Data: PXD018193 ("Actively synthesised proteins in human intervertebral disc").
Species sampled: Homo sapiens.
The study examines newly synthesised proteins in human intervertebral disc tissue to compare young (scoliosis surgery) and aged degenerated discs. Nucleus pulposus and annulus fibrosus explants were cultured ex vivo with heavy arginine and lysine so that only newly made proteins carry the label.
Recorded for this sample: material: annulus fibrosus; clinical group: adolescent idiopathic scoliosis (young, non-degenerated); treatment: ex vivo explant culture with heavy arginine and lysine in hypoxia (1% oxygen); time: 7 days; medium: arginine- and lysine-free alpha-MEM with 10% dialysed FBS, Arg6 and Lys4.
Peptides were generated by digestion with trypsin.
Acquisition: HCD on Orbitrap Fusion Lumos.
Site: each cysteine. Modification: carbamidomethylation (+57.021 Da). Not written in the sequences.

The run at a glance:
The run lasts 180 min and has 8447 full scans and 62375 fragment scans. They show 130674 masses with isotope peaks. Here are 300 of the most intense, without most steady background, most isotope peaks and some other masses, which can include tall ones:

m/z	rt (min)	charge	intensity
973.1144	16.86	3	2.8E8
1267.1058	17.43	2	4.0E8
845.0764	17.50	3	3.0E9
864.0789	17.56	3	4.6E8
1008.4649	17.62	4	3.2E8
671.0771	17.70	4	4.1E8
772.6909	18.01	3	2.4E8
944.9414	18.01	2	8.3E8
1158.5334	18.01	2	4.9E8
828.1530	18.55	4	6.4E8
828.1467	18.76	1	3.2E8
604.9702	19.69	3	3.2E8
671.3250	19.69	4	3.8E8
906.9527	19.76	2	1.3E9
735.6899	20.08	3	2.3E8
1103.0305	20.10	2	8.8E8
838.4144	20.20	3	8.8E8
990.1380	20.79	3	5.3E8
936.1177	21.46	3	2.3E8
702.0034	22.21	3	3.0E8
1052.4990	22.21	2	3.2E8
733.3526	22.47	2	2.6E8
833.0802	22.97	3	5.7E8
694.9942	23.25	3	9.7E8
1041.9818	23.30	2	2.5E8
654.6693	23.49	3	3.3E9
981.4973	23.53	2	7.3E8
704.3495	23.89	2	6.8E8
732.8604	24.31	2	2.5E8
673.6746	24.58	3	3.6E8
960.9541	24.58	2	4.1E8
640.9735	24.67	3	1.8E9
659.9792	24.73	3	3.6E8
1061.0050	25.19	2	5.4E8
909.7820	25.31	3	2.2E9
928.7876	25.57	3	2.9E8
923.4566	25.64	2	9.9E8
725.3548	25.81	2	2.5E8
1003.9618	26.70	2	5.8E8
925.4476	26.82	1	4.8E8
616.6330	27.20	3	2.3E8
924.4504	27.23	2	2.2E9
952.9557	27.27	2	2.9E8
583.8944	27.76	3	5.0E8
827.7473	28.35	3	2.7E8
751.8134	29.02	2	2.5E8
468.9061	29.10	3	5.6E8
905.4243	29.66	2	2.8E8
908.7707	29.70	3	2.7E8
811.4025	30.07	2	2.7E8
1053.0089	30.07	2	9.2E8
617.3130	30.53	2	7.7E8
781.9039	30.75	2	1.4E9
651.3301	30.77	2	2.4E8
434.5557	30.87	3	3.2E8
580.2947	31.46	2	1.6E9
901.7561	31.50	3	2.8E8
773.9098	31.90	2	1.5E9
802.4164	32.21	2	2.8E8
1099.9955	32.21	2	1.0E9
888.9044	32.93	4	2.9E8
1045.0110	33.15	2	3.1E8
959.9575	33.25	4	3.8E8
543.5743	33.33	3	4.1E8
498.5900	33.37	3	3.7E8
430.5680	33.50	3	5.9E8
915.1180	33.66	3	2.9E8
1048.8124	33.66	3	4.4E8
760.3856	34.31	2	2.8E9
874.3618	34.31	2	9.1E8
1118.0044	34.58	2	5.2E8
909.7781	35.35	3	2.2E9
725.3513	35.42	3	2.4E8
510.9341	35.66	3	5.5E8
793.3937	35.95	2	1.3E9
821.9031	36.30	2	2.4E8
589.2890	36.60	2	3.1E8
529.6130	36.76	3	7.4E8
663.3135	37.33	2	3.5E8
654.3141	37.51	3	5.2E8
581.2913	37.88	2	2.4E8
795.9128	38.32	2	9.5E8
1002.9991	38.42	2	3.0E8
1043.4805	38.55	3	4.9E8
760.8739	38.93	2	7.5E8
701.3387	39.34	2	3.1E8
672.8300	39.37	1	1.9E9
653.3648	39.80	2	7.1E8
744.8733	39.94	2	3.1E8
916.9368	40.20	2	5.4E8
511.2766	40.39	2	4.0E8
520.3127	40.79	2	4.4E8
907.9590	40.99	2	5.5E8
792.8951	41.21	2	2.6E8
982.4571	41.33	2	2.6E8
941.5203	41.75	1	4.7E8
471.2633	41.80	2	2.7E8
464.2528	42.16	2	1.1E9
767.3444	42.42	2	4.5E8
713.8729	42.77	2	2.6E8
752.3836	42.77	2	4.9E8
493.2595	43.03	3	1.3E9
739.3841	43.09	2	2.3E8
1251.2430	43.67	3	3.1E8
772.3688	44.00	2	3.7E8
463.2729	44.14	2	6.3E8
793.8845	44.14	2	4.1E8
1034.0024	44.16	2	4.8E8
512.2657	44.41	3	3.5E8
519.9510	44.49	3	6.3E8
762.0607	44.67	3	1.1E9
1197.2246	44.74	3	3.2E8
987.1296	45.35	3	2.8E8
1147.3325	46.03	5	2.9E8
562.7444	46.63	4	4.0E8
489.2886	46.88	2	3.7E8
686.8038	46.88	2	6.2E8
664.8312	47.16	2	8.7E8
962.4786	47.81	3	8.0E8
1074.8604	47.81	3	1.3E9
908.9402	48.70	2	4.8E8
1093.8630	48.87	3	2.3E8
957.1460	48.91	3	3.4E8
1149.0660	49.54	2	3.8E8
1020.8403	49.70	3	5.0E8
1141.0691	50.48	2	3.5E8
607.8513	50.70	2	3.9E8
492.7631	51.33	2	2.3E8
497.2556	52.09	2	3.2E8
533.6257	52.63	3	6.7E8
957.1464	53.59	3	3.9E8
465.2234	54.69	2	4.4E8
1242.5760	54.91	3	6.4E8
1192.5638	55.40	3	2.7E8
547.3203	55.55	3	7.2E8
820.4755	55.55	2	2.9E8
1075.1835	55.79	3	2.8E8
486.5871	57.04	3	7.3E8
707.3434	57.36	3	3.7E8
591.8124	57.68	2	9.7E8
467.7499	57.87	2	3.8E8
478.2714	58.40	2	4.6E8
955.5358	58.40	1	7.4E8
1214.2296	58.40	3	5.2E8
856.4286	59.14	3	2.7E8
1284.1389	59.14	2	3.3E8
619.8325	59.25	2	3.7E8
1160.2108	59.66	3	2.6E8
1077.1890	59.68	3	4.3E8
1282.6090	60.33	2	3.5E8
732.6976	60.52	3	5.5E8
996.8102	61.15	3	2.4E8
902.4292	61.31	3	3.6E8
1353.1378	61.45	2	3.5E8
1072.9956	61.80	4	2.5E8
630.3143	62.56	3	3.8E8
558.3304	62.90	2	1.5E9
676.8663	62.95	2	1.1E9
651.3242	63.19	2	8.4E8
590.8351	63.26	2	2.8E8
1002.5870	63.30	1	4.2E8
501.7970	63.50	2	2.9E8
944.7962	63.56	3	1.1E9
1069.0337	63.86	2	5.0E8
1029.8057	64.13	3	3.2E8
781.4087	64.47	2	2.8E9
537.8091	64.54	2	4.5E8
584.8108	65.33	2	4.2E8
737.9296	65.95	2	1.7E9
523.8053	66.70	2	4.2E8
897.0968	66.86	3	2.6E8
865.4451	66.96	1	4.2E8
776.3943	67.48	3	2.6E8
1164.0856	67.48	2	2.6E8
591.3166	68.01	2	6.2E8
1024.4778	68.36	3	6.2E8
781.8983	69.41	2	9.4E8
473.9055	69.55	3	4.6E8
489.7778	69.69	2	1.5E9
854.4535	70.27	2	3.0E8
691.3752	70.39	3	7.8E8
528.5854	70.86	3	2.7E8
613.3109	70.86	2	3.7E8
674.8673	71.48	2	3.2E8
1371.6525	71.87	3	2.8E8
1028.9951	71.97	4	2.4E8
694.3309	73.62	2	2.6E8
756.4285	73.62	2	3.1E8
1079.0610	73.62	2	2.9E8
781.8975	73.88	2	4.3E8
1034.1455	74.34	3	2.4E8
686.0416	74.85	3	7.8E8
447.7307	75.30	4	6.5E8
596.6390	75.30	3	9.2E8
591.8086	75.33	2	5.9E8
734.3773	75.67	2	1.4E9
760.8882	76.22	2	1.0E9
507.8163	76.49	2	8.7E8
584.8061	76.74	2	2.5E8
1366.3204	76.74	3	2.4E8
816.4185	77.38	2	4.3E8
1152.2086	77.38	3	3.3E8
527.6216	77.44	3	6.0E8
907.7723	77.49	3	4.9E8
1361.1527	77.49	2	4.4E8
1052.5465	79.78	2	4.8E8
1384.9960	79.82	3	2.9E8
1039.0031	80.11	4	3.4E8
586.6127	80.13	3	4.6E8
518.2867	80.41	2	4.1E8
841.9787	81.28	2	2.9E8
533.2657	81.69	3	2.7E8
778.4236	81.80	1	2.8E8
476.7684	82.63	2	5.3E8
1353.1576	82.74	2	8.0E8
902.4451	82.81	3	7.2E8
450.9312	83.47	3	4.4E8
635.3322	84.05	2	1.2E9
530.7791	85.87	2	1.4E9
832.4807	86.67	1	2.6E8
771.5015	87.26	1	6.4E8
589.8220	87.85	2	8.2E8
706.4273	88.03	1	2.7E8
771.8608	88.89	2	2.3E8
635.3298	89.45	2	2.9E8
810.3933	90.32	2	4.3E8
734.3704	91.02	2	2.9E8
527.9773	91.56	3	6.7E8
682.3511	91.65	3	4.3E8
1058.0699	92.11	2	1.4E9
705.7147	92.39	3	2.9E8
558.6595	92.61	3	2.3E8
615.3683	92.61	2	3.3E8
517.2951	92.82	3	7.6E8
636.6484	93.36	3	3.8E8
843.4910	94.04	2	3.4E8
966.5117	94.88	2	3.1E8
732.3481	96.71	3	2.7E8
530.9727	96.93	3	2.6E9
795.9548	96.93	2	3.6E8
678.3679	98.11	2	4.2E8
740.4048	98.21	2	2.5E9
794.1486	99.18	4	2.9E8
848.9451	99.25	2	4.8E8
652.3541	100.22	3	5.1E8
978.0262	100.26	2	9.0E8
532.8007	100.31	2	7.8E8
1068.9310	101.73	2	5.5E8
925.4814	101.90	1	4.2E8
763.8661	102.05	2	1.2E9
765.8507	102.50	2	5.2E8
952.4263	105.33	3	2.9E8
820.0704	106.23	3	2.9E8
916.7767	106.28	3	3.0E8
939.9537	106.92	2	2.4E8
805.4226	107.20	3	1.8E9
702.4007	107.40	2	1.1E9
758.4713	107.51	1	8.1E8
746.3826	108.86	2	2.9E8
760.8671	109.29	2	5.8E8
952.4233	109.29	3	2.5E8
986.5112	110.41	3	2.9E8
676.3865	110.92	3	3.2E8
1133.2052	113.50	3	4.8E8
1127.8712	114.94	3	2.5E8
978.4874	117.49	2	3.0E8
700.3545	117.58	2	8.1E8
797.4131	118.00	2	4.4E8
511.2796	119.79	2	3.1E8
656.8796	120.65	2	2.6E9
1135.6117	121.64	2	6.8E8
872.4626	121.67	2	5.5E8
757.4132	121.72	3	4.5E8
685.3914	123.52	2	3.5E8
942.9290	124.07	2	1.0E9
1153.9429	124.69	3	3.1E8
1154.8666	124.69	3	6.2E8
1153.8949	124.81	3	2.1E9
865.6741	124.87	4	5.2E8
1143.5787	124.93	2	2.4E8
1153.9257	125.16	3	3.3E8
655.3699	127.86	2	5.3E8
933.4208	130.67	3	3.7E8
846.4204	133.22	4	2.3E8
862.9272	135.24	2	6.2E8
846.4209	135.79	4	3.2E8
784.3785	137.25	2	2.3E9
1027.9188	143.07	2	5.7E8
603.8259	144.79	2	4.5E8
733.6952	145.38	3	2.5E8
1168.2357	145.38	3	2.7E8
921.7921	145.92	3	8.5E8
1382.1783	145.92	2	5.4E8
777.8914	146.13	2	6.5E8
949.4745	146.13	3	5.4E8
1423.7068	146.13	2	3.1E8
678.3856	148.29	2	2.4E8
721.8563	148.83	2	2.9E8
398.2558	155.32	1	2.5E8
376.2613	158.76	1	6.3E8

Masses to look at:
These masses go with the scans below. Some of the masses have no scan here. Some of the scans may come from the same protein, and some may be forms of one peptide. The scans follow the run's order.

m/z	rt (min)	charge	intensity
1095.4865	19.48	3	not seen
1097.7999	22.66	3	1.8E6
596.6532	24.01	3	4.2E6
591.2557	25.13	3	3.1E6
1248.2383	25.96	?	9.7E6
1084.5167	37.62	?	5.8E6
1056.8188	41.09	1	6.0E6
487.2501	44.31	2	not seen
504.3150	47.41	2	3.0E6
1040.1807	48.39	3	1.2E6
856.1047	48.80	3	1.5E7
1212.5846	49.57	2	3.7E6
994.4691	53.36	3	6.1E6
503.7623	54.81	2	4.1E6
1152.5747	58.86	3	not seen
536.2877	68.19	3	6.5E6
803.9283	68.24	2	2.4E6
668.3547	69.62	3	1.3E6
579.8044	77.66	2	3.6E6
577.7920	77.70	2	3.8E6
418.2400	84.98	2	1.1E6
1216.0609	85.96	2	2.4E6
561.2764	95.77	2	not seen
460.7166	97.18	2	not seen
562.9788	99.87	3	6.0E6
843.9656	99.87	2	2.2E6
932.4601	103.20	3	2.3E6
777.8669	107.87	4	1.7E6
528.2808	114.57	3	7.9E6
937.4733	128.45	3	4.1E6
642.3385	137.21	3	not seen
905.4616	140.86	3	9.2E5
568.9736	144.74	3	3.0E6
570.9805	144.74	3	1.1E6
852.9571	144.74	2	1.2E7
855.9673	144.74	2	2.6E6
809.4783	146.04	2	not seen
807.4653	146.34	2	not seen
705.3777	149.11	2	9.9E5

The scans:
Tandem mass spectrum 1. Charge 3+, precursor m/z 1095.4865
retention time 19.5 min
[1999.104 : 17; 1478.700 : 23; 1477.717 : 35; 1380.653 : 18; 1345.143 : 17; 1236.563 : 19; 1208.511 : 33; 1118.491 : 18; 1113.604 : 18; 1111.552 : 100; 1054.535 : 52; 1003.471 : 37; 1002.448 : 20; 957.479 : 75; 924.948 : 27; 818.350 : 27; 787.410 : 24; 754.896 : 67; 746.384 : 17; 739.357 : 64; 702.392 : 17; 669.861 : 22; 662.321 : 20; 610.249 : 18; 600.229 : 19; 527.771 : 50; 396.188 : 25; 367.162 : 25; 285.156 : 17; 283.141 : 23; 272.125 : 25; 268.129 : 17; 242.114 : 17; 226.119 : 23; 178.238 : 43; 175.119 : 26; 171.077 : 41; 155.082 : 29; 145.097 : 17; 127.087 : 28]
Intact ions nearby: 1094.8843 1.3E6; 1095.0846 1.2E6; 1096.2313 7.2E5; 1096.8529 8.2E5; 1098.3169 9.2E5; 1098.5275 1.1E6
Rank 1: GPAGP(ox)P(ox)GGP(ox)GDKGDP(ox)GEDGQPGPDGPP(ox)GPAGTTGQR - 35%; or anything else - 65%
Protein: Collagen alpha-2(V) chain (COL5A2, P05997), if the peptide is right
Annotated peaks: a2 127.09; b2 155.08; int. GP(ox) 171.08; y1 175.12; b3 226.12; int. AGP(ox) 242.11; int. GPP(ox) 268.13; b4 283.14; int. PGPD 367.16; b5 396.19; y11++ 527.77; int. P(ox)GEDGQ 600.23; y14++ 662.32; y16++ 739.36; y8 787.41; y10 957.48; y11 1054.54; y12 1111.55; b14 1208.51; y15 1380.65; y16 1477.72

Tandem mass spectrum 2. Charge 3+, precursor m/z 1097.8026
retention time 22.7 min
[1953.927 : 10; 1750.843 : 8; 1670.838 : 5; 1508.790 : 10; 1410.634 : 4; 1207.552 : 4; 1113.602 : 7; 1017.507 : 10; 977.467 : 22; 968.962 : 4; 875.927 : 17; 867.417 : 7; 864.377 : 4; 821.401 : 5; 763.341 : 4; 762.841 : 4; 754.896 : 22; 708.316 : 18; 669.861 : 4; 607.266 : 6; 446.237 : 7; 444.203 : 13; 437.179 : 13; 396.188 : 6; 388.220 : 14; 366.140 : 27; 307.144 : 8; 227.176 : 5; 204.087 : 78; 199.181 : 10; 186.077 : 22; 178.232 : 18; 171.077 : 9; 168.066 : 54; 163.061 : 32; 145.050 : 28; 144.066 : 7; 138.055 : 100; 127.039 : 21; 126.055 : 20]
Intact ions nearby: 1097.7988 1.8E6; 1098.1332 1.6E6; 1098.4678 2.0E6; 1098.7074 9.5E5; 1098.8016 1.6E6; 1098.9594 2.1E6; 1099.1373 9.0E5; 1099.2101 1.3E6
Rank 1: LLSTEGSQN(HexNAc2Hex7)ITYHCK - 90%
Protein: Collagen alpha-1(II) chain (COL2A1, P02458)
Annotated peaks: ox HexNAc fragment 138.06; ox HexNAc fragment 144.07; ox HexNAc-2H2O 168.07; ox HexNAc-H2O 186.08; a2 199.18; ox HexNAc 204.09; b2 227.18; y2 307.14; ox HexHexNAc 366.14; y3 444.20; y4 607.27; y5 708.32; y13++ 762.84; y13++ isotope 763.34; y6 821.40; Y0++ 875.93; Y1++ 977.47; y10 1207.55; Y0 1750.84; Y1 1953.93

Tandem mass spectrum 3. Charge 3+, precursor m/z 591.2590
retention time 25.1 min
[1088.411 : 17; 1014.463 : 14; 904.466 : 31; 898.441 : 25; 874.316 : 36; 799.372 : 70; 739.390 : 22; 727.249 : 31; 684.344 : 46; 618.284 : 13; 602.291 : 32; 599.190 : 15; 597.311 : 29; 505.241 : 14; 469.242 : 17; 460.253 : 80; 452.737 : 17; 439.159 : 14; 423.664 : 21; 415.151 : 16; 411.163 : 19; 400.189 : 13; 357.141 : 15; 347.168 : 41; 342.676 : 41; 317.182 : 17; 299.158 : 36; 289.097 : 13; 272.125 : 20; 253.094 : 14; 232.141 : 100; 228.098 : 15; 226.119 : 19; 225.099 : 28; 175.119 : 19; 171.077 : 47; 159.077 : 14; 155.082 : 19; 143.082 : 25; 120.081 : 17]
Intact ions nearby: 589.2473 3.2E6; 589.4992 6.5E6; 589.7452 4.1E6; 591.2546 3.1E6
Rank 1: GEDHCQFVDSHLDGR - 90%
Protein: Fibronectin type III domain-containing protein 1 (FNDC1, Q4ZHG4)
Annotated peaks: imm F 120.08; a2 159.08; y1 175.12; int. SH 225.10; y2 232.14; int. DH 253.09; int. CQ 289.10; y5++ 299.16; y6++ 342.68; y3 347.17; y7++ 400.19; a4 411.16; b4 439.16; y4 460.25; y5 597.31; b5 599.19; y6 684.34; b6 727.25; y7 799.37; b7 874.32; y8 898.44; b9 1088.41

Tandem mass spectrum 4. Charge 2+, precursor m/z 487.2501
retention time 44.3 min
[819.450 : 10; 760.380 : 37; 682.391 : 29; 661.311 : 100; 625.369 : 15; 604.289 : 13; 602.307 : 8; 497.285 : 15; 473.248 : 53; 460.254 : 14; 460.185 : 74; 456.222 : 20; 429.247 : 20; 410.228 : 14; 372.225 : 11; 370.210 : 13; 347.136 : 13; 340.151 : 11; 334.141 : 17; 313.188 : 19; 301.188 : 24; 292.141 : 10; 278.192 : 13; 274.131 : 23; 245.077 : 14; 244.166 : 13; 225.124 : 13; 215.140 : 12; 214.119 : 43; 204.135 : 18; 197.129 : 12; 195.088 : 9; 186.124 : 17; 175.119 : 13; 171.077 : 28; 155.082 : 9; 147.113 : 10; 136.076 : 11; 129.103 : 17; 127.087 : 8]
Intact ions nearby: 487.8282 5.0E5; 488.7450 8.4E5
Rank 1: (carb)-GIVGMP(ox)GQR - 90%
Protein: Collagen alpha-2(V) chain (COL5A2, P05997)
Annotated peaks: y1 175.12; a2 186.12; b2 214.12; b3 313.19; b4 370.21; y4-NH3 456.22; y4 473.25; y5 604.29; y6 661.31; y7 760.38

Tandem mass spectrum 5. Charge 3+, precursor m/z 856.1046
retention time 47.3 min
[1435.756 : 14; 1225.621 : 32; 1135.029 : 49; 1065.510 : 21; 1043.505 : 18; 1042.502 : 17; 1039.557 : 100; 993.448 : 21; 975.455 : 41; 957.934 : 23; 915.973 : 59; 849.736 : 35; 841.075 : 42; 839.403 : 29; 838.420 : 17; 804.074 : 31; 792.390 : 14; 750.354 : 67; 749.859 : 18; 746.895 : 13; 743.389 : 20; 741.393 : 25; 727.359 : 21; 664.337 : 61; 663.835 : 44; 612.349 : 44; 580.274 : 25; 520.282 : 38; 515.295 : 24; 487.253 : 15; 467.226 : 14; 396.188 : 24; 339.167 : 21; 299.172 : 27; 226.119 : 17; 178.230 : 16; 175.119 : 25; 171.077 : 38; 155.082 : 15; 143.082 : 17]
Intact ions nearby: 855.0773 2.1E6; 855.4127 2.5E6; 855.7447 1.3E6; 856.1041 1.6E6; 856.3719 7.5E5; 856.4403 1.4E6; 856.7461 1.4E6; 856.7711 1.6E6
Rank 1: VGP(ox)P(ox)GPAGAP(ox)GPAGPLGEP(ox)GKEGPP(ox)GLR - 15%; or VGPP(ox)GP(ox)AGAP(ox)GPAGPLGEP(ox)GKEGPP(ox)GLR - 15%; or anything else - 70%
Localization is not certain.
Protein: Collagen alpha-2(V) chain (COL5A2, P05997), if the peptide is right
Annotated peaks under the best match: y1 175.12; int. GPA 226.12; int. P(ox)GK 299.17; int. P(ox)GPA 339.17; int. P(ox)GPAG 396.19; int. P(ox)GPAGA 467.23; y10++ 520.28; y6 612.35; y7 741.39; y15++ 746.90; y26+++ 804.07; y19++ 915.97; y10 1039.56; y12 1225.62; y14 1435.76

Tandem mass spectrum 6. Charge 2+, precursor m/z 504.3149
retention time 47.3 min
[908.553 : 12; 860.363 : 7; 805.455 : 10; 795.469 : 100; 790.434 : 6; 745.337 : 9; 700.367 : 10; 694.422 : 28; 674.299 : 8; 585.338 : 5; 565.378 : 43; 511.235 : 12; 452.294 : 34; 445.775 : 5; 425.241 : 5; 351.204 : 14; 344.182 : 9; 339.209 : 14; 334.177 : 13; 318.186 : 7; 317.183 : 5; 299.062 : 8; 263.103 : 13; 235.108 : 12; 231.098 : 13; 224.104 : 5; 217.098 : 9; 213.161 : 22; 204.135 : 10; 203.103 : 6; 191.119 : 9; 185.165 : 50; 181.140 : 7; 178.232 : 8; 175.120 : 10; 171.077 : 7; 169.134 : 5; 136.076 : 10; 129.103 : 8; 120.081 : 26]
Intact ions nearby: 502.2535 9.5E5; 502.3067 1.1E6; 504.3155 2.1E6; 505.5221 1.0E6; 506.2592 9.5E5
Rank 1: VLTEIIASR(+6) - 99%
Protein: Annexin A5 (ANXA5, P08758)
Annotated peaks: y1 181.14; a2 185.17; int. TE-CO 203.10; b2 213.16; int. TE 231.10; y3 339.21; int. LTE 344.18; b4-H2O 425.24; y8-H2O++ 445.78; y4 452.29; y5 565.38; y6 694.42; y7 795.47; y8 908.55

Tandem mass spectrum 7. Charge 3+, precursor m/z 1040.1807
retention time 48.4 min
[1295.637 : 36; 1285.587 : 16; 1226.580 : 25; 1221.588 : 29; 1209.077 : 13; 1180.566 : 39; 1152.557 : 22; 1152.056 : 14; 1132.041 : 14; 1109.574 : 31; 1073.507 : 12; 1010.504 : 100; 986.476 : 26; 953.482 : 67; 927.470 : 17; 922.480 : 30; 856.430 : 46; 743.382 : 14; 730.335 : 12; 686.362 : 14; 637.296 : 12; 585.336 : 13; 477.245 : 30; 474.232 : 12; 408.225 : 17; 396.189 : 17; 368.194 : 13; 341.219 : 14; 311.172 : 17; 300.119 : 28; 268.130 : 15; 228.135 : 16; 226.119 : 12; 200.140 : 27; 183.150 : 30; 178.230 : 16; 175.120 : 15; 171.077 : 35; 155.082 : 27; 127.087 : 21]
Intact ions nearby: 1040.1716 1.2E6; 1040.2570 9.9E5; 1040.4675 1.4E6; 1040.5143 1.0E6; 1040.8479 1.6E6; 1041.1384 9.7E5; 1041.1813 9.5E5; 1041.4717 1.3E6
Rank 1: not identified

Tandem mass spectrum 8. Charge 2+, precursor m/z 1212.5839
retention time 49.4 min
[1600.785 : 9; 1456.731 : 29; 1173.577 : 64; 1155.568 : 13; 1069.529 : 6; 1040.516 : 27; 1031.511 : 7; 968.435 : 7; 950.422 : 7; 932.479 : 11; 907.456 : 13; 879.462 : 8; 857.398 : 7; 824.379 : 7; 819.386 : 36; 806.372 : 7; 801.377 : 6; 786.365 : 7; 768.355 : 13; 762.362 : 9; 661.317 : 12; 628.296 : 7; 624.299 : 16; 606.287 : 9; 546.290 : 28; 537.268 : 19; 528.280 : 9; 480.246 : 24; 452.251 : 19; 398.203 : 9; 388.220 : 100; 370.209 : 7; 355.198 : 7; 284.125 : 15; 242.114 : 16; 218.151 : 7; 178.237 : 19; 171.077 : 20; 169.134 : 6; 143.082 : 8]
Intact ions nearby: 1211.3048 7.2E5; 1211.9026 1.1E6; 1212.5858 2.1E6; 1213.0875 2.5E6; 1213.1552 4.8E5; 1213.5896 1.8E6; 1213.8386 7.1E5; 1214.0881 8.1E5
Rank 1: GETGP(ox)P(ox)GPVGSP(ox)GLP(ox)GAIGTDGTP(ox)GAK - 20%; or GETGPP(ox)GP(ox)VGSP(ox)GLP(ox)GAIGTDGTP(ox)GAK - 20%; or anything else - 60%
Localization is not certain.
Protein: Collagen alpha-2(V) chain (COL5A2, P05997), if the peptide is right
Annotated peaks under the best match: int. GP(ox)-CO 143.08; int. GP(ox) 171.08; y2 218.15; int. P(ox)GA 242.11; int. GP(ox)P(ox) 284.13; int. LP(ox)GA 355.20; y4-H2O 370.21; y4 388.22; int. P(ox)P(ox)GPV 480.25; y6-H2O 528.28; int. P(ox)P(ox)GPVG 537.27; y6 546.29; y7 661.32; y8 762.36; y9-H2O 801.38; b9-H2O 806.37; y9 819.39; b9 824.38; y10 932.48; b11-H2O 950.42; b11 968.44; y23-H2O++ 1031.51; y23++ 1040.52; y13-H2O 1155.57; y13 1173.58; y16 1456.73; y18 1600.79

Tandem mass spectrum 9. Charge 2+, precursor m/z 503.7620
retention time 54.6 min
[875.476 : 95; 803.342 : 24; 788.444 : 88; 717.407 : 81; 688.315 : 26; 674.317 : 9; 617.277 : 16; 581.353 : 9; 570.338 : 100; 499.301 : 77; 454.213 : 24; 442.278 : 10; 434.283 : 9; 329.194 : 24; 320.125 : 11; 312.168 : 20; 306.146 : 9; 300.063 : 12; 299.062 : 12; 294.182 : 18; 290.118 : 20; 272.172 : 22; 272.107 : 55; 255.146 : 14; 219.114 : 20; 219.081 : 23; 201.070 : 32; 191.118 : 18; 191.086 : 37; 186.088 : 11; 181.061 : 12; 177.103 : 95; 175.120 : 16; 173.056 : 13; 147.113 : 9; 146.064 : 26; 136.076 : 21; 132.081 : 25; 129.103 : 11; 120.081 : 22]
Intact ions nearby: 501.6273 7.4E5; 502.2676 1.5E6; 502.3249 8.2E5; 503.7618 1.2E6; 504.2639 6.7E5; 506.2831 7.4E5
Rank 1: MSAFAGLGPR - 99%
Protein: Collagen alpha-1(II) chain (COL2A1, P02458)
Annotated peaks: imm F 120.08; y1 175.12; a2 191.09; int. AF-CO 191.12; b2-H2O 201.07; b2 219.08; int. AF 219.11; y2-NH3 255.15; b3-H2O 272.11; y2 272.17; b3 290.12; int. SAF 306.15; y3-NH3 312.17; y3 329.19; y4 442.28; y5 499.30; y6 570.34; y7 717.41; y8 788.44; y9 875.48

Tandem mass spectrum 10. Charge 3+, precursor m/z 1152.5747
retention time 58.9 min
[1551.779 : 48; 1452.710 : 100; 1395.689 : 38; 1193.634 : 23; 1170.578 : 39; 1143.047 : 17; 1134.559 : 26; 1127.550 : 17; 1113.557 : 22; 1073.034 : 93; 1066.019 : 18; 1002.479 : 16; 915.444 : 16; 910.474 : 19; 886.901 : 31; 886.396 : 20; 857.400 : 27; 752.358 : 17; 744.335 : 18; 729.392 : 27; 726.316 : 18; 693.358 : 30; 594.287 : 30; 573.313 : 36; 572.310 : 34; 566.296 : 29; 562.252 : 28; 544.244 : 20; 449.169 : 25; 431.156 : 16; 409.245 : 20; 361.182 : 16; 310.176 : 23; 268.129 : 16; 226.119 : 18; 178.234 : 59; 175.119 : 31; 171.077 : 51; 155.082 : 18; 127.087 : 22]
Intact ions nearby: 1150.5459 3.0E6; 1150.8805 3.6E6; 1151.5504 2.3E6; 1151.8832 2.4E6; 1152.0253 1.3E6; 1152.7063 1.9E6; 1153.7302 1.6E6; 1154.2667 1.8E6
Rank 1: unidentified

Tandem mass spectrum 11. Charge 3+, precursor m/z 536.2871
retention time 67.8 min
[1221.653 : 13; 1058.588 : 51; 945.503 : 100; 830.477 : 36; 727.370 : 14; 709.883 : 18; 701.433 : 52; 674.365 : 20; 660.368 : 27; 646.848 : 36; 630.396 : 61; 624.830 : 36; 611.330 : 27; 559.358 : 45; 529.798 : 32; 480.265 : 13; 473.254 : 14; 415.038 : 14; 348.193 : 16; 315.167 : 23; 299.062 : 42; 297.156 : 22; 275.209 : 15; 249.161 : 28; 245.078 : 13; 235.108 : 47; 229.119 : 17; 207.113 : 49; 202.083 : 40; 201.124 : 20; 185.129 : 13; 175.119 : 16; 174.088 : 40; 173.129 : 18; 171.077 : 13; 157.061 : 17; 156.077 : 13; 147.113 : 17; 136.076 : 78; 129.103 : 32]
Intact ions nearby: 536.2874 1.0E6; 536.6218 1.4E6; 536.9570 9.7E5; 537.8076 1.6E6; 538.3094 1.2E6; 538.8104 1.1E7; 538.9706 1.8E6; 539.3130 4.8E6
Rank 1: NSIAYLDEAAGNLKK - 99%
Protein: Collagen alpha-1(II) chain (COL2A1, P02458)
Annotated peaks: y1-H2O 129.10; imm Y 136.08; y1 147.11; int. SI-CO 173.13; a2 174.09; int. IA 185.13; int. SI 201.12; b2 202.08; int. AY-CO 207.11; int. LD 229.12; int. AY 235.11; int. DE 245.08; y2 275.21; b3-H2O 297.16; b3 315.17; int. IAY 348.19; y9++ 473.25; y10++ 529.80; y5 559.36; y11++ 611.33; y6 630.40; y12++ 646.85; y7 701.43; y8 830.48; y9 945.50; y10 1058.59; y11 1221.65

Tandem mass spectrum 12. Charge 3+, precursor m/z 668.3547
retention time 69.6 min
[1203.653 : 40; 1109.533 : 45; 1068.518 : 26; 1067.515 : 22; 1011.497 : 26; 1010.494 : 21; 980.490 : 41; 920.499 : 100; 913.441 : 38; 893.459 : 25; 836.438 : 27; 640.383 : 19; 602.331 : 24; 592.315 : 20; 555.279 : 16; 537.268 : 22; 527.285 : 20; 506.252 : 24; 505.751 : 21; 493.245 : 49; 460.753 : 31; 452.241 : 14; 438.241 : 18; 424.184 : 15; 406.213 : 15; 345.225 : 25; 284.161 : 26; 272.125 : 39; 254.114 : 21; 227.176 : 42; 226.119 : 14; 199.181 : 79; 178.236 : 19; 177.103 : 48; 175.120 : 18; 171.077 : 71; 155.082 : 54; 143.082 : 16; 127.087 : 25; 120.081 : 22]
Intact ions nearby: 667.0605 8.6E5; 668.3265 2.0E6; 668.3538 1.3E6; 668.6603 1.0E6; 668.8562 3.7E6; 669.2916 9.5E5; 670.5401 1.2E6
Rank 1: GEPGPRGLVGPPGSRGNPGSR at M+2 - 35%; or anything else - 65%
Protein: Collagen alpha-2(V) chain (COL5A2, P05997), if the peptide is right
Annotated peaks: y1 175.12; b10-NH3++ 452.24; b10++ 460.75; b10 920.50

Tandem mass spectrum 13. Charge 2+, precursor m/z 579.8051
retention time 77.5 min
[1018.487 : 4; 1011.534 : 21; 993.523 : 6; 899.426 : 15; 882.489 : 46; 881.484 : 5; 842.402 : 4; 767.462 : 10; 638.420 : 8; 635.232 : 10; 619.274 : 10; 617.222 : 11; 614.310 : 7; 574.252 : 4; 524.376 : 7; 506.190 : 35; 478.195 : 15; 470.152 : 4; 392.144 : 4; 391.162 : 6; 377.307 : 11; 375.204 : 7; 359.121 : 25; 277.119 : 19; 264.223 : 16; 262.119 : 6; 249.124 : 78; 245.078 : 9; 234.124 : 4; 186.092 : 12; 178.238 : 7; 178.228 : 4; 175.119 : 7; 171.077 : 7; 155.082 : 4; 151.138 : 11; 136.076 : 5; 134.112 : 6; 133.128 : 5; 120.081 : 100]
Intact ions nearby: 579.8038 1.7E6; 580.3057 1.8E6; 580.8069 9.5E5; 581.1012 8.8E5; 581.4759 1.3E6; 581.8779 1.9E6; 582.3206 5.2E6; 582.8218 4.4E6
Rank 1: FEDENFILK(+4) - 99%
Protein: Peptidyl-prolyl cis-trans isomerase A (PPIA, P62937)
Annotated peaks: imm F 120.08; y1-H2O 133.13; y1-NH3 134.11; y1 151.14; int. NF-CO 234.12; int. ED 245.08; a2 249.12; int. NF 262.12; y2 264.22; b2 277.12; int. DEN 359.12; int. NFI 375.20; y3 377.31; int. ENF 391.16; b3 392.14; int. DENF 506.19; y4 524.38; b5-H2O 617.22; b5 635.23; y5 638.42; y6 767.46; y7 882.49; y8-H2O 993.52; y8 1011.53

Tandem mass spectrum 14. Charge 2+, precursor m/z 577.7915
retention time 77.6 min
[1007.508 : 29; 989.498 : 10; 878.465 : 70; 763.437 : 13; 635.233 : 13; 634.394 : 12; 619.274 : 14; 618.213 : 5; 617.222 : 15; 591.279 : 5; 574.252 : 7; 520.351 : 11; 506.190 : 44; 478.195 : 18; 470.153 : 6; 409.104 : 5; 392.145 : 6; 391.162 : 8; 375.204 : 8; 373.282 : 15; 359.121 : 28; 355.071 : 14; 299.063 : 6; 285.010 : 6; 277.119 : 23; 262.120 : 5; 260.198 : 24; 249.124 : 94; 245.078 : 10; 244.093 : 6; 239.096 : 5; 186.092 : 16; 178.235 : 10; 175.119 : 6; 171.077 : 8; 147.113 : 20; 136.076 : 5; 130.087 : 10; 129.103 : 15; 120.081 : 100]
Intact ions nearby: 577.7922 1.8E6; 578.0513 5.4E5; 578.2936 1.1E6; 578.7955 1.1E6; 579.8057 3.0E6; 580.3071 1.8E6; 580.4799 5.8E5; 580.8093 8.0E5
Relative to scan 13, this peptide measures about 4.03 Da lighter. Shared peaks include that scan's b2, b3 and b5. Moved by the same mass: that scan's y1 to 147.11, y2 to 260.20, y3 to 373.28, y4 to 520.35, y5 to 634.39.
Rank 1: FEDENFILK - 99%
Protein: Peptidyl-prolyl cis-trans isomerase A (PPIA, P62937)
Annotated peaks: imm F 120.08; y1-H2O 129.10; y1-NH3 130.09; y1 147.11; int. EN 244.09; int. ED 245.08; a2 249.12; y2 260.20; int. NF 262.12; b2 277.12; int. DEN 359.12; y3 373.28; int. NFI 375.20; int. ENF 391.16; b3 392.15; int. DENF 506.19; y4 520.35; b5-H2O 617.22; y5 634.39; b5 635.23; y6 763.44; y7 878.47; y8-H2O 989.50; y8 1007.51

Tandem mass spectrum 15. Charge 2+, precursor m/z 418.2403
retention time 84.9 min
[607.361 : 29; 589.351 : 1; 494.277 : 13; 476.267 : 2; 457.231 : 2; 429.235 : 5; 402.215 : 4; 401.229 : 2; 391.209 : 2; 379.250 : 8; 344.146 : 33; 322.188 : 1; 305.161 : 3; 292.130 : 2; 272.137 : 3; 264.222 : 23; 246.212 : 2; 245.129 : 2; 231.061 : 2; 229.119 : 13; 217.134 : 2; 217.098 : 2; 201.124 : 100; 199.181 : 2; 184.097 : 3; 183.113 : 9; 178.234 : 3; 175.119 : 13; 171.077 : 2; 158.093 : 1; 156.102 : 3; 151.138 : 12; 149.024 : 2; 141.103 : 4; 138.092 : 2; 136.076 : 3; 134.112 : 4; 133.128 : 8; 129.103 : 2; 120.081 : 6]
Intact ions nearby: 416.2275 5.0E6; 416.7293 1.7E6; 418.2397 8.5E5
Rank 1: DLLDDLK(+4) - 95%
Protein: Annexin A5 (ANXA5, P08758) (or a close relative)
Annotated peaks: y1-H2O 133.13; y1-NH3 134.11; y1 151.14; a2 201.12; b2 229.12; int. DD 231.06; y2-H2O 246.21; y2 264.22; int. LDD 344.15; y3 379.25; a4 429.24; b4 457.23; y4-H2O 476.27; y4 494.28; y5-H2O 589.35; y5 607.36

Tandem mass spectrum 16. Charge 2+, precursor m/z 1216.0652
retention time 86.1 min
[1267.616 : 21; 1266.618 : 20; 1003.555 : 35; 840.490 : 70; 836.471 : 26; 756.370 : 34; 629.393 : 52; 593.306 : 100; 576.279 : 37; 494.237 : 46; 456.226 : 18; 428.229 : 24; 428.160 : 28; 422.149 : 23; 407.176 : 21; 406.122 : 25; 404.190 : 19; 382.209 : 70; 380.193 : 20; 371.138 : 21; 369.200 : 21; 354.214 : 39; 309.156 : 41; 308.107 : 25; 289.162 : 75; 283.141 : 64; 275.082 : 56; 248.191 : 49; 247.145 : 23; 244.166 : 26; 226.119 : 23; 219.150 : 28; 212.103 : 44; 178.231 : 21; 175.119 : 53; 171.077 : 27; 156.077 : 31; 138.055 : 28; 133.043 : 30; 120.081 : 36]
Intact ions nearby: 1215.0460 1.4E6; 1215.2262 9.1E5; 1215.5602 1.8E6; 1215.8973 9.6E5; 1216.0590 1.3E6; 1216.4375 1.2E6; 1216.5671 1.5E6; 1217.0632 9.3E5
Rank 1: VFCNMETGETCVYPNPANVPK(+4) - 90%
Protein: Collagen alpha-1(II) chain (COL2A1, P02458)
Annotated peaks: imm F 120.08; imm C(cam) 133.04; a2 219.15; b2 247.15; y2 248.19; int. NPA 283.14; int. PNP 309.16; int. PNPA 380.19; int. PANV 382.21; int. CNM 406.12; b3 407.18; int. FCN 422.15; int. PNPAN 494.24; int. PNPANV 593.31; y6 629.39; y8 840.49; y9 1003.56

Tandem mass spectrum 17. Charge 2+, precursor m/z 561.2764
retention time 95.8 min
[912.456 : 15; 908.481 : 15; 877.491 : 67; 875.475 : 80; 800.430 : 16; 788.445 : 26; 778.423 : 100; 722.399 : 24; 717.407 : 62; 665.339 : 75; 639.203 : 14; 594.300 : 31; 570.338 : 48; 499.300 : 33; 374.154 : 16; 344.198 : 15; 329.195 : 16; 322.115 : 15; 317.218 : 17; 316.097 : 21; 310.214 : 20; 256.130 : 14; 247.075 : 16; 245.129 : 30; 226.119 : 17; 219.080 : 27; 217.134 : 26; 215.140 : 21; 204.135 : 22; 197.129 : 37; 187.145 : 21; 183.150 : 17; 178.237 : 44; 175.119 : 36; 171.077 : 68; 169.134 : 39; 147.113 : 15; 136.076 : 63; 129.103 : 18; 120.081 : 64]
Compared with scan 9, this peptide measures about 115.03 Da heavier. Recurring here: that scan's y1, y3, y5, y6, y7, y8 and y9.
Rank 1: DMSAFAGLGPR - 99%
Protein: Collagen alpha-1(II) chain (COL2A1, P02458)
Annotated peaks: imm F 120.08; y1 175.12; a2 219.08; b2 247.08; b3-H2O 316.10; y3 329.20; y5 499.30; y6 570.34; y7 717.41; y8 788.45; y9 875.48

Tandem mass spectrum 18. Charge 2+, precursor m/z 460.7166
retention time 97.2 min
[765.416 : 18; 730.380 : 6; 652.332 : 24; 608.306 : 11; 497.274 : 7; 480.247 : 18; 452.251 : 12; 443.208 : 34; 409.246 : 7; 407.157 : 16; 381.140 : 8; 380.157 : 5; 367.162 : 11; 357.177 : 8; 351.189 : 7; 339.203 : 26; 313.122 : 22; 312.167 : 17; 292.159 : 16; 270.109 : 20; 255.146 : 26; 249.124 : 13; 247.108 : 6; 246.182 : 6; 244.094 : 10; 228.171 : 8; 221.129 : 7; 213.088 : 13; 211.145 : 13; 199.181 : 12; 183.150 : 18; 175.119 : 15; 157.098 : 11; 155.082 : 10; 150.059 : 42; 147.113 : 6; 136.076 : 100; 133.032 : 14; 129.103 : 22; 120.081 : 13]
Rank 1: GPDPLQYM - 99%
Protein: Collagen alpha-1(II) chain (COL2A1, P02458)
Annotated peaks: imm Y 136.08; y1 150.06; b2 155.08; b3 270.11; y2 313.12; int. PLQ 339.20; b4 367.16; a5 452.25; b5 480.25; b6 608.31

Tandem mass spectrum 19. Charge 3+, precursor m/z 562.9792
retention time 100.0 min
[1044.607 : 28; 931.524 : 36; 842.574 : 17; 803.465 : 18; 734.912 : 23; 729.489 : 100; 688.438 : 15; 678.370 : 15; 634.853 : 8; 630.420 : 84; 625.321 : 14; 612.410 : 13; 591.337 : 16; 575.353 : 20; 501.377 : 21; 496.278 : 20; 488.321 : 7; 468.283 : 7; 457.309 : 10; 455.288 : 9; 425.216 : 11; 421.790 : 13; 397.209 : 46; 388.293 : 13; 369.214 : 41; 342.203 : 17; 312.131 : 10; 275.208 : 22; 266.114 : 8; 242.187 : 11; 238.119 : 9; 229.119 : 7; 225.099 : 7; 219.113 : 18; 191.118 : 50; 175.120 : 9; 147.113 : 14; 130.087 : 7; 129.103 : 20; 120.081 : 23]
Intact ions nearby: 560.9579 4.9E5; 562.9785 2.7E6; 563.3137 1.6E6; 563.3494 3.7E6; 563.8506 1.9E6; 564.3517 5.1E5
Rank 1: AFLSSHLQDLSTIVR - 99%
Protein: Collagen alpha-1(XV) chain (COL15A1, P39059)
Annotated peaks: imm F 120.08; y1 175.12; a2 191.12; b2 219.11; int. SSH 312.13; int. LSSH 425.22; y4 488.32; y5 575.35; y10++ 591.34; y11++ 634.85; y12++ 678.37; y6 688.44; y13++ 734.91; y7 803.47; y8 931.52; y9 1044.61

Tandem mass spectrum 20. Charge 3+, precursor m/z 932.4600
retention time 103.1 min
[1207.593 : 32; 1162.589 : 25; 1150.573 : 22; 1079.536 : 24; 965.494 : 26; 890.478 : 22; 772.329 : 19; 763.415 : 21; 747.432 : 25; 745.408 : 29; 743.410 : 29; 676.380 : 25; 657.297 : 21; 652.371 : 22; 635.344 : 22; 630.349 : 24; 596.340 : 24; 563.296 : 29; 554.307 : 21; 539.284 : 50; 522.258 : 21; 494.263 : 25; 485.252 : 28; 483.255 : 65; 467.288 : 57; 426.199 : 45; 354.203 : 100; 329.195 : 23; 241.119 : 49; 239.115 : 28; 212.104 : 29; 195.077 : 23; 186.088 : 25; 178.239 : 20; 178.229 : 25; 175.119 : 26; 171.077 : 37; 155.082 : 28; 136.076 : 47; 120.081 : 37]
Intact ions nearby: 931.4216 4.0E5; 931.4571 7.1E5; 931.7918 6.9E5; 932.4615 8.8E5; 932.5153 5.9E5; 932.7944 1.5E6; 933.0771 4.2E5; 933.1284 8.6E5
Rank 1: HTGPGILSMANAGPNTNGSQFFICTAK(+4) - 99%
Protein: Peptidyl-prolyl cis-trans isomerase A (PPIA, P62937)
Annotated peaks: imm F 120.08; int. GPG 212.10; b2 239.12; y4 483.26; b6 563.30; y5 596.34; b7 676.38; y6 743.41; b8-H2O 745.41; b8 763.42; y7 890.48; b10 965.49; b11 1079.54; b12 1150.57; y10 1162.59; b13 1207.59

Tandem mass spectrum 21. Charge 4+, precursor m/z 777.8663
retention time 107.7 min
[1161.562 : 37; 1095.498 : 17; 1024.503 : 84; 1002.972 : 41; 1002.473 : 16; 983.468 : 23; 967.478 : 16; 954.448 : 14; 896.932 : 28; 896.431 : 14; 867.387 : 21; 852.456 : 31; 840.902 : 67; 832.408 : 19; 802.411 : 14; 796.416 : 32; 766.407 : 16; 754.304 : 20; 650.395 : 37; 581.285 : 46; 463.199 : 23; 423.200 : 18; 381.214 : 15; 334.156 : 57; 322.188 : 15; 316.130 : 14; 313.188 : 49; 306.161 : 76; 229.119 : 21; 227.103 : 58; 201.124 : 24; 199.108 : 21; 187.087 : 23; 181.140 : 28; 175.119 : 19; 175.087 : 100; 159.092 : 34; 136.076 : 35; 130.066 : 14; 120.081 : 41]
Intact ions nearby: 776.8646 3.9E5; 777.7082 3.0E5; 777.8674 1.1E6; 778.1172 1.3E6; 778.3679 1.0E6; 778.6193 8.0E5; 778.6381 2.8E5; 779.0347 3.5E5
Rank 1: FWEVISDEHGIDPTGTYHGDSDLQLDR(+6) - 90%
Protein: Tubulin beta chain (TUBB, P07437)
Annotated peaks: imm F 120.08; imm Y 136.08; imm W 159.09; y1 181.14; int. PT 199.11; int. IS 201.12; int. EV 229.12; a2 306.16; int. WE 316.13; b2 334.16; int. HGID 423.20; b3 463.20; y10++ 581.29; y5 650.40; y15++ 840.90; y7 852.46; y8 967.48; y18++ 983.47; y9 1024.50; y10 1161.56

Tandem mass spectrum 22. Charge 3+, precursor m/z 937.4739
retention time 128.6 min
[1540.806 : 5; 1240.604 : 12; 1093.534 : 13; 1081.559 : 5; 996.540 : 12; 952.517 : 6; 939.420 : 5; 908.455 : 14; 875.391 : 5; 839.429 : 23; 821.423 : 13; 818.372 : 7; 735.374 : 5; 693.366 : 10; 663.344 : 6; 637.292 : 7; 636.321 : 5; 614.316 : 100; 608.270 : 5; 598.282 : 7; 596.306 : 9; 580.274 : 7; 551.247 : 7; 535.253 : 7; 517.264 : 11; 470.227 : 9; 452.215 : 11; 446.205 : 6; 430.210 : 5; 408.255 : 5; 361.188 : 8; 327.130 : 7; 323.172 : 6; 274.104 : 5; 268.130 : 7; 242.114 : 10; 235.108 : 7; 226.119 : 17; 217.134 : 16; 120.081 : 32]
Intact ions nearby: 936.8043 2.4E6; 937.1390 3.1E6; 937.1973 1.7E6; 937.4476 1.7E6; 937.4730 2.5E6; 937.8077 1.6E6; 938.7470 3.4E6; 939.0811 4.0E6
Rank 1: unassigned

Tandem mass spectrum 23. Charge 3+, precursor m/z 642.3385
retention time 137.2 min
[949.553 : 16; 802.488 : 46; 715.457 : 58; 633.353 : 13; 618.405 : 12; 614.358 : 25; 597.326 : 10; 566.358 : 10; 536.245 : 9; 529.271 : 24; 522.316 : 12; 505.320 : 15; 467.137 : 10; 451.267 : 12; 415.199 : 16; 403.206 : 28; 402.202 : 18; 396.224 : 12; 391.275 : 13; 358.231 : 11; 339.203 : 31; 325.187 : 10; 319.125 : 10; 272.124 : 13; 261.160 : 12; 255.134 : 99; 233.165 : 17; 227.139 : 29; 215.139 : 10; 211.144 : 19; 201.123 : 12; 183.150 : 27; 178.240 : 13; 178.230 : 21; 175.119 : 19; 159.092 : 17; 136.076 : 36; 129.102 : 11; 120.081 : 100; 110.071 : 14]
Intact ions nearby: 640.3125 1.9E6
Rank 1: ATENDIANFFSPLNPIR(+6) - 90%
Protein: Heterogeneous nuclear ribonucleoprotein H3 (HNRNPH3, P31942)
Annotated peaks: imm F 120.08; int. PLN 325.19; y6++ 358.23; y3 391.28; y4 505.32; y10-NH3++ 597.33; y5 618.41; y6 715.46; y7 802.49; y8 949.55

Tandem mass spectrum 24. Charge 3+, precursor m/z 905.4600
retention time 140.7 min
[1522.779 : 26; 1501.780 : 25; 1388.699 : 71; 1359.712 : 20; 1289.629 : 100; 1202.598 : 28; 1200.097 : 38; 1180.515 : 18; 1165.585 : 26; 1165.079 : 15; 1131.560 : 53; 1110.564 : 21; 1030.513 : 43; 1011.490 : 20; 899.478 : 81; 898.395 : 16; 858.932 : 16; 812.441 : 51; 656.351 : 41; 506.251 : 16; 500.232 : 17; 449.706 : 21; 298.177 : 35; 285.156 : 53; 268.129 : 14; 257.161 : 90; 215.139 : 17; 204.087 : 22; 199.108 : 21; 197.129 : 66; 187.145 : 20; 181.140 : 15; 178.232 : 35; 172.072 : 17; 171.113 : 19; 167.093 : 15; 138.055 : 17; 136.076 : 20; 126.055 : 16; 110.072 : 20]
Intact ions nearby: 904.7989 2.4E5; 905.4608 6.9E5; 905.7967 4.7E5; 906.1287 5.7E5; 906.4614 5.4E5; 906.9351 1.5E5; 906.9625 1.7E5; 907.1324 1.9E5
Rank 1: LTTPTYGDLNHLVSATMSGVTTCLR(+6) - 99%
Protein: Tubulin beta chain (TUBB, P07437) (or a close relative)
Annotated peaks: imm H 110.07; imm Y 136.08; int. TP-CO 171.11; y1 181.14; a2 187.15; b2-H2O 197.13; int. TP 199.11; b2 215.14; b3-H2O 298.18; y5 656.35; y7 812.44; y8 899.48; y9 1030.51; y10 1131.56; y22++ 1200.10; y11 1202.60; y12 1289.63; y13 1388.70; y14 1501.78

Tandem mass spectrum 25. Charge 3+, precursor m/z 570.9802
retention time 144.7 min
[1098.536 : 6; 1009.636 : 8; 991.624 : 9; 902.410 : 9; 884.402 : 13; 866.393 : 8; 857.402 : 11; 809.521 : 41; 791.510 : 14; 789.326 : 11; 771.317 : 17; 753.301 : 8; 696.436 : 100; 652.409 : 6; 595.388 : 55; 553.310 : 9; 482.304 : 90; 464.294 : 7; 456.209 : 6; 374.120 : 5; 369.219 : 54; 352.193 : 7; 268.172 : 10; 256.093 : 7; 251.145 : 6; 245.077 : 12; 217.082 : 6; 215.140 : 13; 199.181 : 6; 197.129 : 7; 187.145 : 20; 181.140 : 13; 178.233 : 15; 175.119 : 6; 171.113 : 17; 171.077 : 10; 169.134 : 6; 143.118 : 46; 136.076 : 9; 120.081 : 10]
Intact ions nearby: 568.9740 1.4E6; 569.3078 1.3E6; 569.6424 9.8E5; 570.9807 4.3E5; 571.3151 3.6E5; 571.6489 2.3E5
Rank 1: GLGTDEESILTLLTSR(+6) - 99%
Protein: Annexin A5 (ANXA5, P08758)
Annotated peaks: a2 143.12; b2 171.11; y1 181.14; int. LT-CO 187.15; int. LT-H2O 197.13; int. LT 215.14; int. TD 217.08; int. DE 245.08; y2-NH3 251.15; y2 268.17; y3-NH3 352.19; y3 369.22; int. DEE 374.12; y4-H2O 464.29; y4 482.30; y5 595.39; y6 696.44; b8-H2O 771.32; b8 789.33; y7-H2O 791.51; y7 809.52; b9-H2O 884.40; b9 902.41; y9-H2O 991.62; y9 1009.64; b11-H2O 1098.54

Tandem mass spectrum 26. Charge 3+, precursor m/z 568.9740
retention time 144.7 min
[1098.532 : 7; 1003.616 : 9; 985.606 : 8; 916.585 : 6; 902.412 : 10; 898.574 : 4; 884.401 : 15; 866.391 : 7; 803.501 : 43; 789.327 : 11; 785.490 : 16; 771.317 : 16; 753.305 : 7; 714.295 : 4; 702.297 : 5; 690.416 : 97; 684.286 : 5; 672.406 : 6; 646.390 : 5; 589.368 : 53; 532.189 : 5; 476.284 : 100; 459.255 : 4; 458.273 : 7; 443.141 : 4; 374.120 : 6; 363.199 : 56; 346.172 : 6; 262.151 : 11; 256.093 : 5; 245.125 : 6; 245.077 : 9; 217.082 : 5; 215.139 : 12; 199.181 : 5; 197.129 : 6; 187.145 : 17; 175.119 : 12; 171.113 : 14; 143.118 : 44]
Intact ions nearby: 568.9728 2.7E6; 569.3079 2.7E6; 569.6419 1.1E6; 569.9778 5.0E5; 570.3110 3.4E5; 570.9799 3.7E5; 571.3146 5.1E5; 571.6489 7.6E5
Relative to scan 25, this peptide measures about 6.02 Da lighter. The peaks in common include scan 25's b2, b8 and b9. Shifted by that mass: scan 25's y1 to 175.12, y2 to 262.15, y3 to 363.20, y4 to 476.28, y5 to 589.37.
Rank 1: GLGTDEESILTLLTSR - 99%
Protein: Annexin A5 (ANXA5, P08758)
Annotated peaks: a2 143.12; b2 171.11; y1 175.12; int. LT-CO 187.15; int. LT-H2O 197.13; int. LT 215.14; int. TD 217.08; int. DE 245.08; y2-NH3 245.13; y2 262.15; y3-NH3 346.17; y3 363.20; int. DEE 374.12; y4-H2O 458.27; y4-NH3 459.26; y4 476.28; y5 589.37; y6-H2O 672.41; b7-H2O 684.29; y6 690.42; b7 702.30; b8-H2O 771.32; y7-H2O 785.49; b8 789.33; y7 803.50; b9-H2O 884.40; y8-H2O 898.57; b9 902.41; y8 916.59; y9-H2O 985.61; y9 1003.62; b11-H2O 1098.53

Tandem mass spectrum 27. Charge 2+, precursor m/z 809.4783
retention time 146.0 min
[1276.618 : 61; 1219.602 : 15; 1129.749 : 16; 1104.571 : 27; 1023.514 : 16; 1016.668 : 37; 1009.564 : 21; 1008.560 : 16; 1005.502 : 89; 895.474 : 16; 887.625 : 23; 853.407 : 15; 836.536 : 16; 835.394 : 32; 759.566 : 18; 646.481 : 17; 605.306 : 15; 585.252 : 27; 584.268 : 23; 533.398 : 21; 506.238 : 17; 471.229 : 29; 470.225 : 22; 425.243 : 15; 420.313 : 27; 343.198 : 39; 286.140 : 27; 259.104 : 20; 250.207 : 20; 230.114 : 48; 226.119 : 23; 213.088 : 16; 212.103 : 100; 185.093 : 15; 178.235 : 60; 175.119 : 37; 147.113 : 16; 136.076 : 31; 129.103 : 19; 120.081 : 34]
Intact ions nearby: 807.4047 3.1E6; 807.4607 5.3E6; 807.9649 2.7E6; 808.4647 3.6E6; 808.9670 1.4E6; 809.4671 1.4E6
Rank 1: ETSGNLEQLLLAVVK(+4) - 99%
Protein: Annexin A5 (ANXA5, P08758)
Annotated peaks: b2-H2O 213.09; y2 250.21; int. SGN 259.10; y4 420.31; y5 533.40; b6-H2O 584.27; b6-NH3 585.25; y6 646.48; y7 759.57; y8 887.63; y9 1016.67; y10 1129.75

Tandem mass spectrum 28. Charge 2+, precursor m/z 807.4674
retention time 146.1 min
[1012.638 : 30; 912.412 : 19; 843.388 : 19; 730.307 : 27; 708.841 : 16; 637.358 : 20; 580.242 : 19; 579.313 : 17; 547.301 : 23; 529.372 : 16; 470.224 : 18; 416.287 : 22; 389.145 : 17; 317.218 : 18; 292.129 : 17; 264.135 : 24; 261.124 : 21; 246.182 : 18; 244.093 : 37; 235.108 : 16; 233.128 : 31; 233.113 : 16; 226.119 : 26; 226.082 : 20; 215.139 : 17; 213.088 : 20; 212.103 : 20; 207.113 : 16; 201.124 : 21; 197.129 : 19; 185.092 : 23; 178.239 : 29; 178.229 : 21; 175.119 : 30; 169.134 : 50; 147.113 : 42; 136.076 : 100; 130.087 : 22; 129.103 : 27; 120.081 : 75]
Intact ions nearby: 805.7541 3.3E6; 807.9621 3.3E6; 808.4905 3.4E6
Compared with scan 27, the neutral mass is about 4.02 Da lighter. Shifted by that mass: scan 27's y2 to 246.18, y4 to 416.29, y5 to 529.37, y9 to 1012.64.
Rank 1: ETSGNLEQLLLAVVK - 90%
Protein: Annexin A5 (ANXA5, P08758)
Annotated peaks: y1-H2O 129.10; y1-NH3 130.09; y1 147.11; b2-H2O 213.09; y2 246.18; y4 416.29; y5 529.37; y9 1012.64

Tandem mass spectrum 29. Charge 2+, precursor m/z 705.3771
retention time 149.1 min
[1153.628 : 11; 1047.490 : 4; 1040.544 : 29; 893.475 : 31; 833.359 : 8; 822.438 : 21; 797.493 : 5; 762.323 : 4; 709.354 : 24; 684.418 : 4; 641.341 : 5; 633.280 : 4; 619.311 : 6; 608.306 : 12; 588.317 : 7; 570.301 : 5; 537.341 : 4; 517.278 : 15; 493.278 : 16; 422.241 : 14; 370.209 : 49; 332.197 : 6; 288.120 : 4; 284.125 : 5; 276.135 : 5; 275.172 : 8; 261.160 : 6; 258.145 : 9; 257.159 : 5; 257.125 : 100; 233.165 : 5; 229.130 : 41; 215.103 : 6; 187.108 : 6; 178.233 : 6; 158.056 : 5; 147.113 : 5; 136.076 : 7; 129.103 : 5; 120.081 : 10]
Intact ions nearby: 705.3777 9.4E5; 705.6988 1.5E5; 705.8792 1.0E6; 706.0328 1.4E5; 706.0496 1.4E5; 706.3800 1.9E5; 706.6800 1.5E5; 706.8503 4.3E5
Rank 1: (carb)-GGVLFAITDAFQK - 90%
Protein: Collagen alpha-1(XV) chain (COL15A1, P39059)
Annotated peaks: imm F 120.08; y1-H2O 129.10; y1 147.11; b2 158.06; a3 229.13; int. LF-CO 233.17; b3 257.13; y2-NH3 258.15; int. LF 261.16; y2 275.17; int. FQ 276.14; int. TDA 288.12; int. LFA 332.20; b4 370.21; y3 422.24; y4 493.28; b5 517.28; b6-H2O 570.30; b6 588.32; y5 608.31; y6 709.35; y7 822.44; y8 893.48; y9 1040.54; y10 1153.63

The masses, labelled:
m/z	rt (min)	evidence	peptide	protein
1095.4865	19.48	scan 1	GPAGP(ox)P(ox)GGP(ox)GDKGDP(ox)GEDGQPGPDGPP(ox)GPAGTTGQR (only a guess)	COL5A2, if the peptide is right
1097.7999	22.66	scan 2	LLSTEGSQN(HexNAc2Hex7)ITYHCK	COL2A1
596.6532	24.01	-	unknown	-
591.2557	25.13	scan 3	GEDHCQFVDSHLDGR	FNDC1
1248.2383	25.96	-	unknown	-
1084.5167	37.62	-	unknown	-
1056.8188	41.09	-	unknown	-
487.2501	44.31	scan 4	(carb)-GIVGMP(ox)GQR	COL5A2
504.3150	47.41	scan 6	VLTEIIASR(+6)	ANXA5
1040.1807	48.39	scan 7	unknown	-
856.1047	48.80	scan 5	VGP(ox)P(ox)GPAGAP(ox)GPAGPLGEP(ox)GKEGPP(ox)GLR (only a guess)	COL5A2, if the peptide is right
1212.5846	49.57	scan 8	GETGP(ox)P(ox)GPVGSP(ox)GLP(ox)GAIGTDGTP(ox)GAK (only a guess)	COL5A2, if the peptide is right
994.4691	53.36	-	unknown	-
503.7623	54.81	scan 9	MSAFAGLGPR	COL2A1
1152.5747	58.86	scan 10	unknown	-
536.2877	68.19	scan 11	NSIAYLDEAAGNLKK	COL2A1
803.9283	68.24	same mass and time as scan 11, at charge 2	NSIAYLDEAAGNLKK	COL2A1
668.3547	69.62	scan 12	GEPGPRGLVGPPGSRGNPGSR at M+2 (only a guess)	COL5A2, if the peptide is right
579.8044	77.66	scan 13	FEDENFILK(+4)	PPIA
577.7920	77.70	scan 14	FEDENFILK	PPIA
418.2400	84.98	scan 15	DLLDDLK(+4)	ANXA5 (or a close relative)
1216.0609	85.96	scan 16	VFCNMETGETCVYPNPANVPK(+4)	COL2A1
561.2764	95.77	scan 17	DMSAFAGLGPR	COL2A1
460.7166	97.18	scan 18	GPDPLQYM	COL2A1
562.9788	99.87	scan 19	AFLSSHLQDLSTIVR	COL15A1
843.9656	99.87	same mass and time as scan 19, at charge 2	AFLSSHLQDLSTIVR	COL15A1
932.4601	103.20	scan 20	HTGPGILSMANAGPNTNGSQFFICTAK(+4)	PPIA
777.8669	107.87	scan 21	FWEVISDEHGIDPTGTYHGDSDLQLDR(+6)	TUBB
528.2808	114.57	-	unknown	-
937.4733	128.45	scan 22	unknown	-
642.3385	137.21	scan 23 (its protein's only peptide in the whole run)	ATENDIANFFSPLNPIR(+6)	HNRNPH3 (rests on one peptide)
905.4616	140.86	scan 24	LTTPTYGDLNHLVSATMSGVTTCLR(+6)	TUBB (or a close relative)
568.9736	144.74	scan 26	GLGTDEESILTLLTSR	ANXA5
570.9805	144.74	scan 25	GLGTDEESILTLLTSR(+6)	ANXA5
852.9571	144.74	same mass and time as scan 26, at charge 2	GLGTDEESILTLLTSR	ANXA5
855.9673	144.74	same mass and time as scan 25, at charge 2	GLGTDEESILTLLTSR(+6)	ANXA5
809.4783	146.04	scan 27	ETSGNLEQLLLAVVK(+4)	ANXA5
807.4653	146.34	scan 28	ETSGNLEQLLLAVVK	ANXA5
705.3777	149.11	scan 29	(carb)-GGVLFAITDAFQK	COL15A1

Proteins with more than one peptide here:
- Scans 2, 9, 11, 16, 17 and 18: 6 peptides of Collagen alpha-1(II) chain (COL2A1, P02458). These scans cover residues 1219-1229, 1232-1239, 1313-1333 and 1380-1409 of its 1487 residues.
- Scans 6, 15, 25, 26, 27 and 28: 4 peptides of Annexin A5 (ANXA5, P08758). These scans cover residues 30-45, 64-70, 109-117 and 228-242 of its 320 residues. 1 of the peptides could also come from a close relative.
- Scans 13, 14 and 20: 2 peptides of Peptidyl-prolyl cis-trans isomerase A (PPIA, P62937). These scans cover residues 83-118 of its 165 residues.
- Scans 19 and 29: 2 peptides of Collagen alpha-1(XV) chain (COL15A1, P39059). These scans cover residues 104-116 and 1252-1266 of its 1388 residues.
- Scans 21 and 24: 2 peptides of Tubulin beta chain (TUBB, P07437). These scans cover residues 20-46 and 217-241 of its 444 residues. 1 of the peptides could also come from a close relative.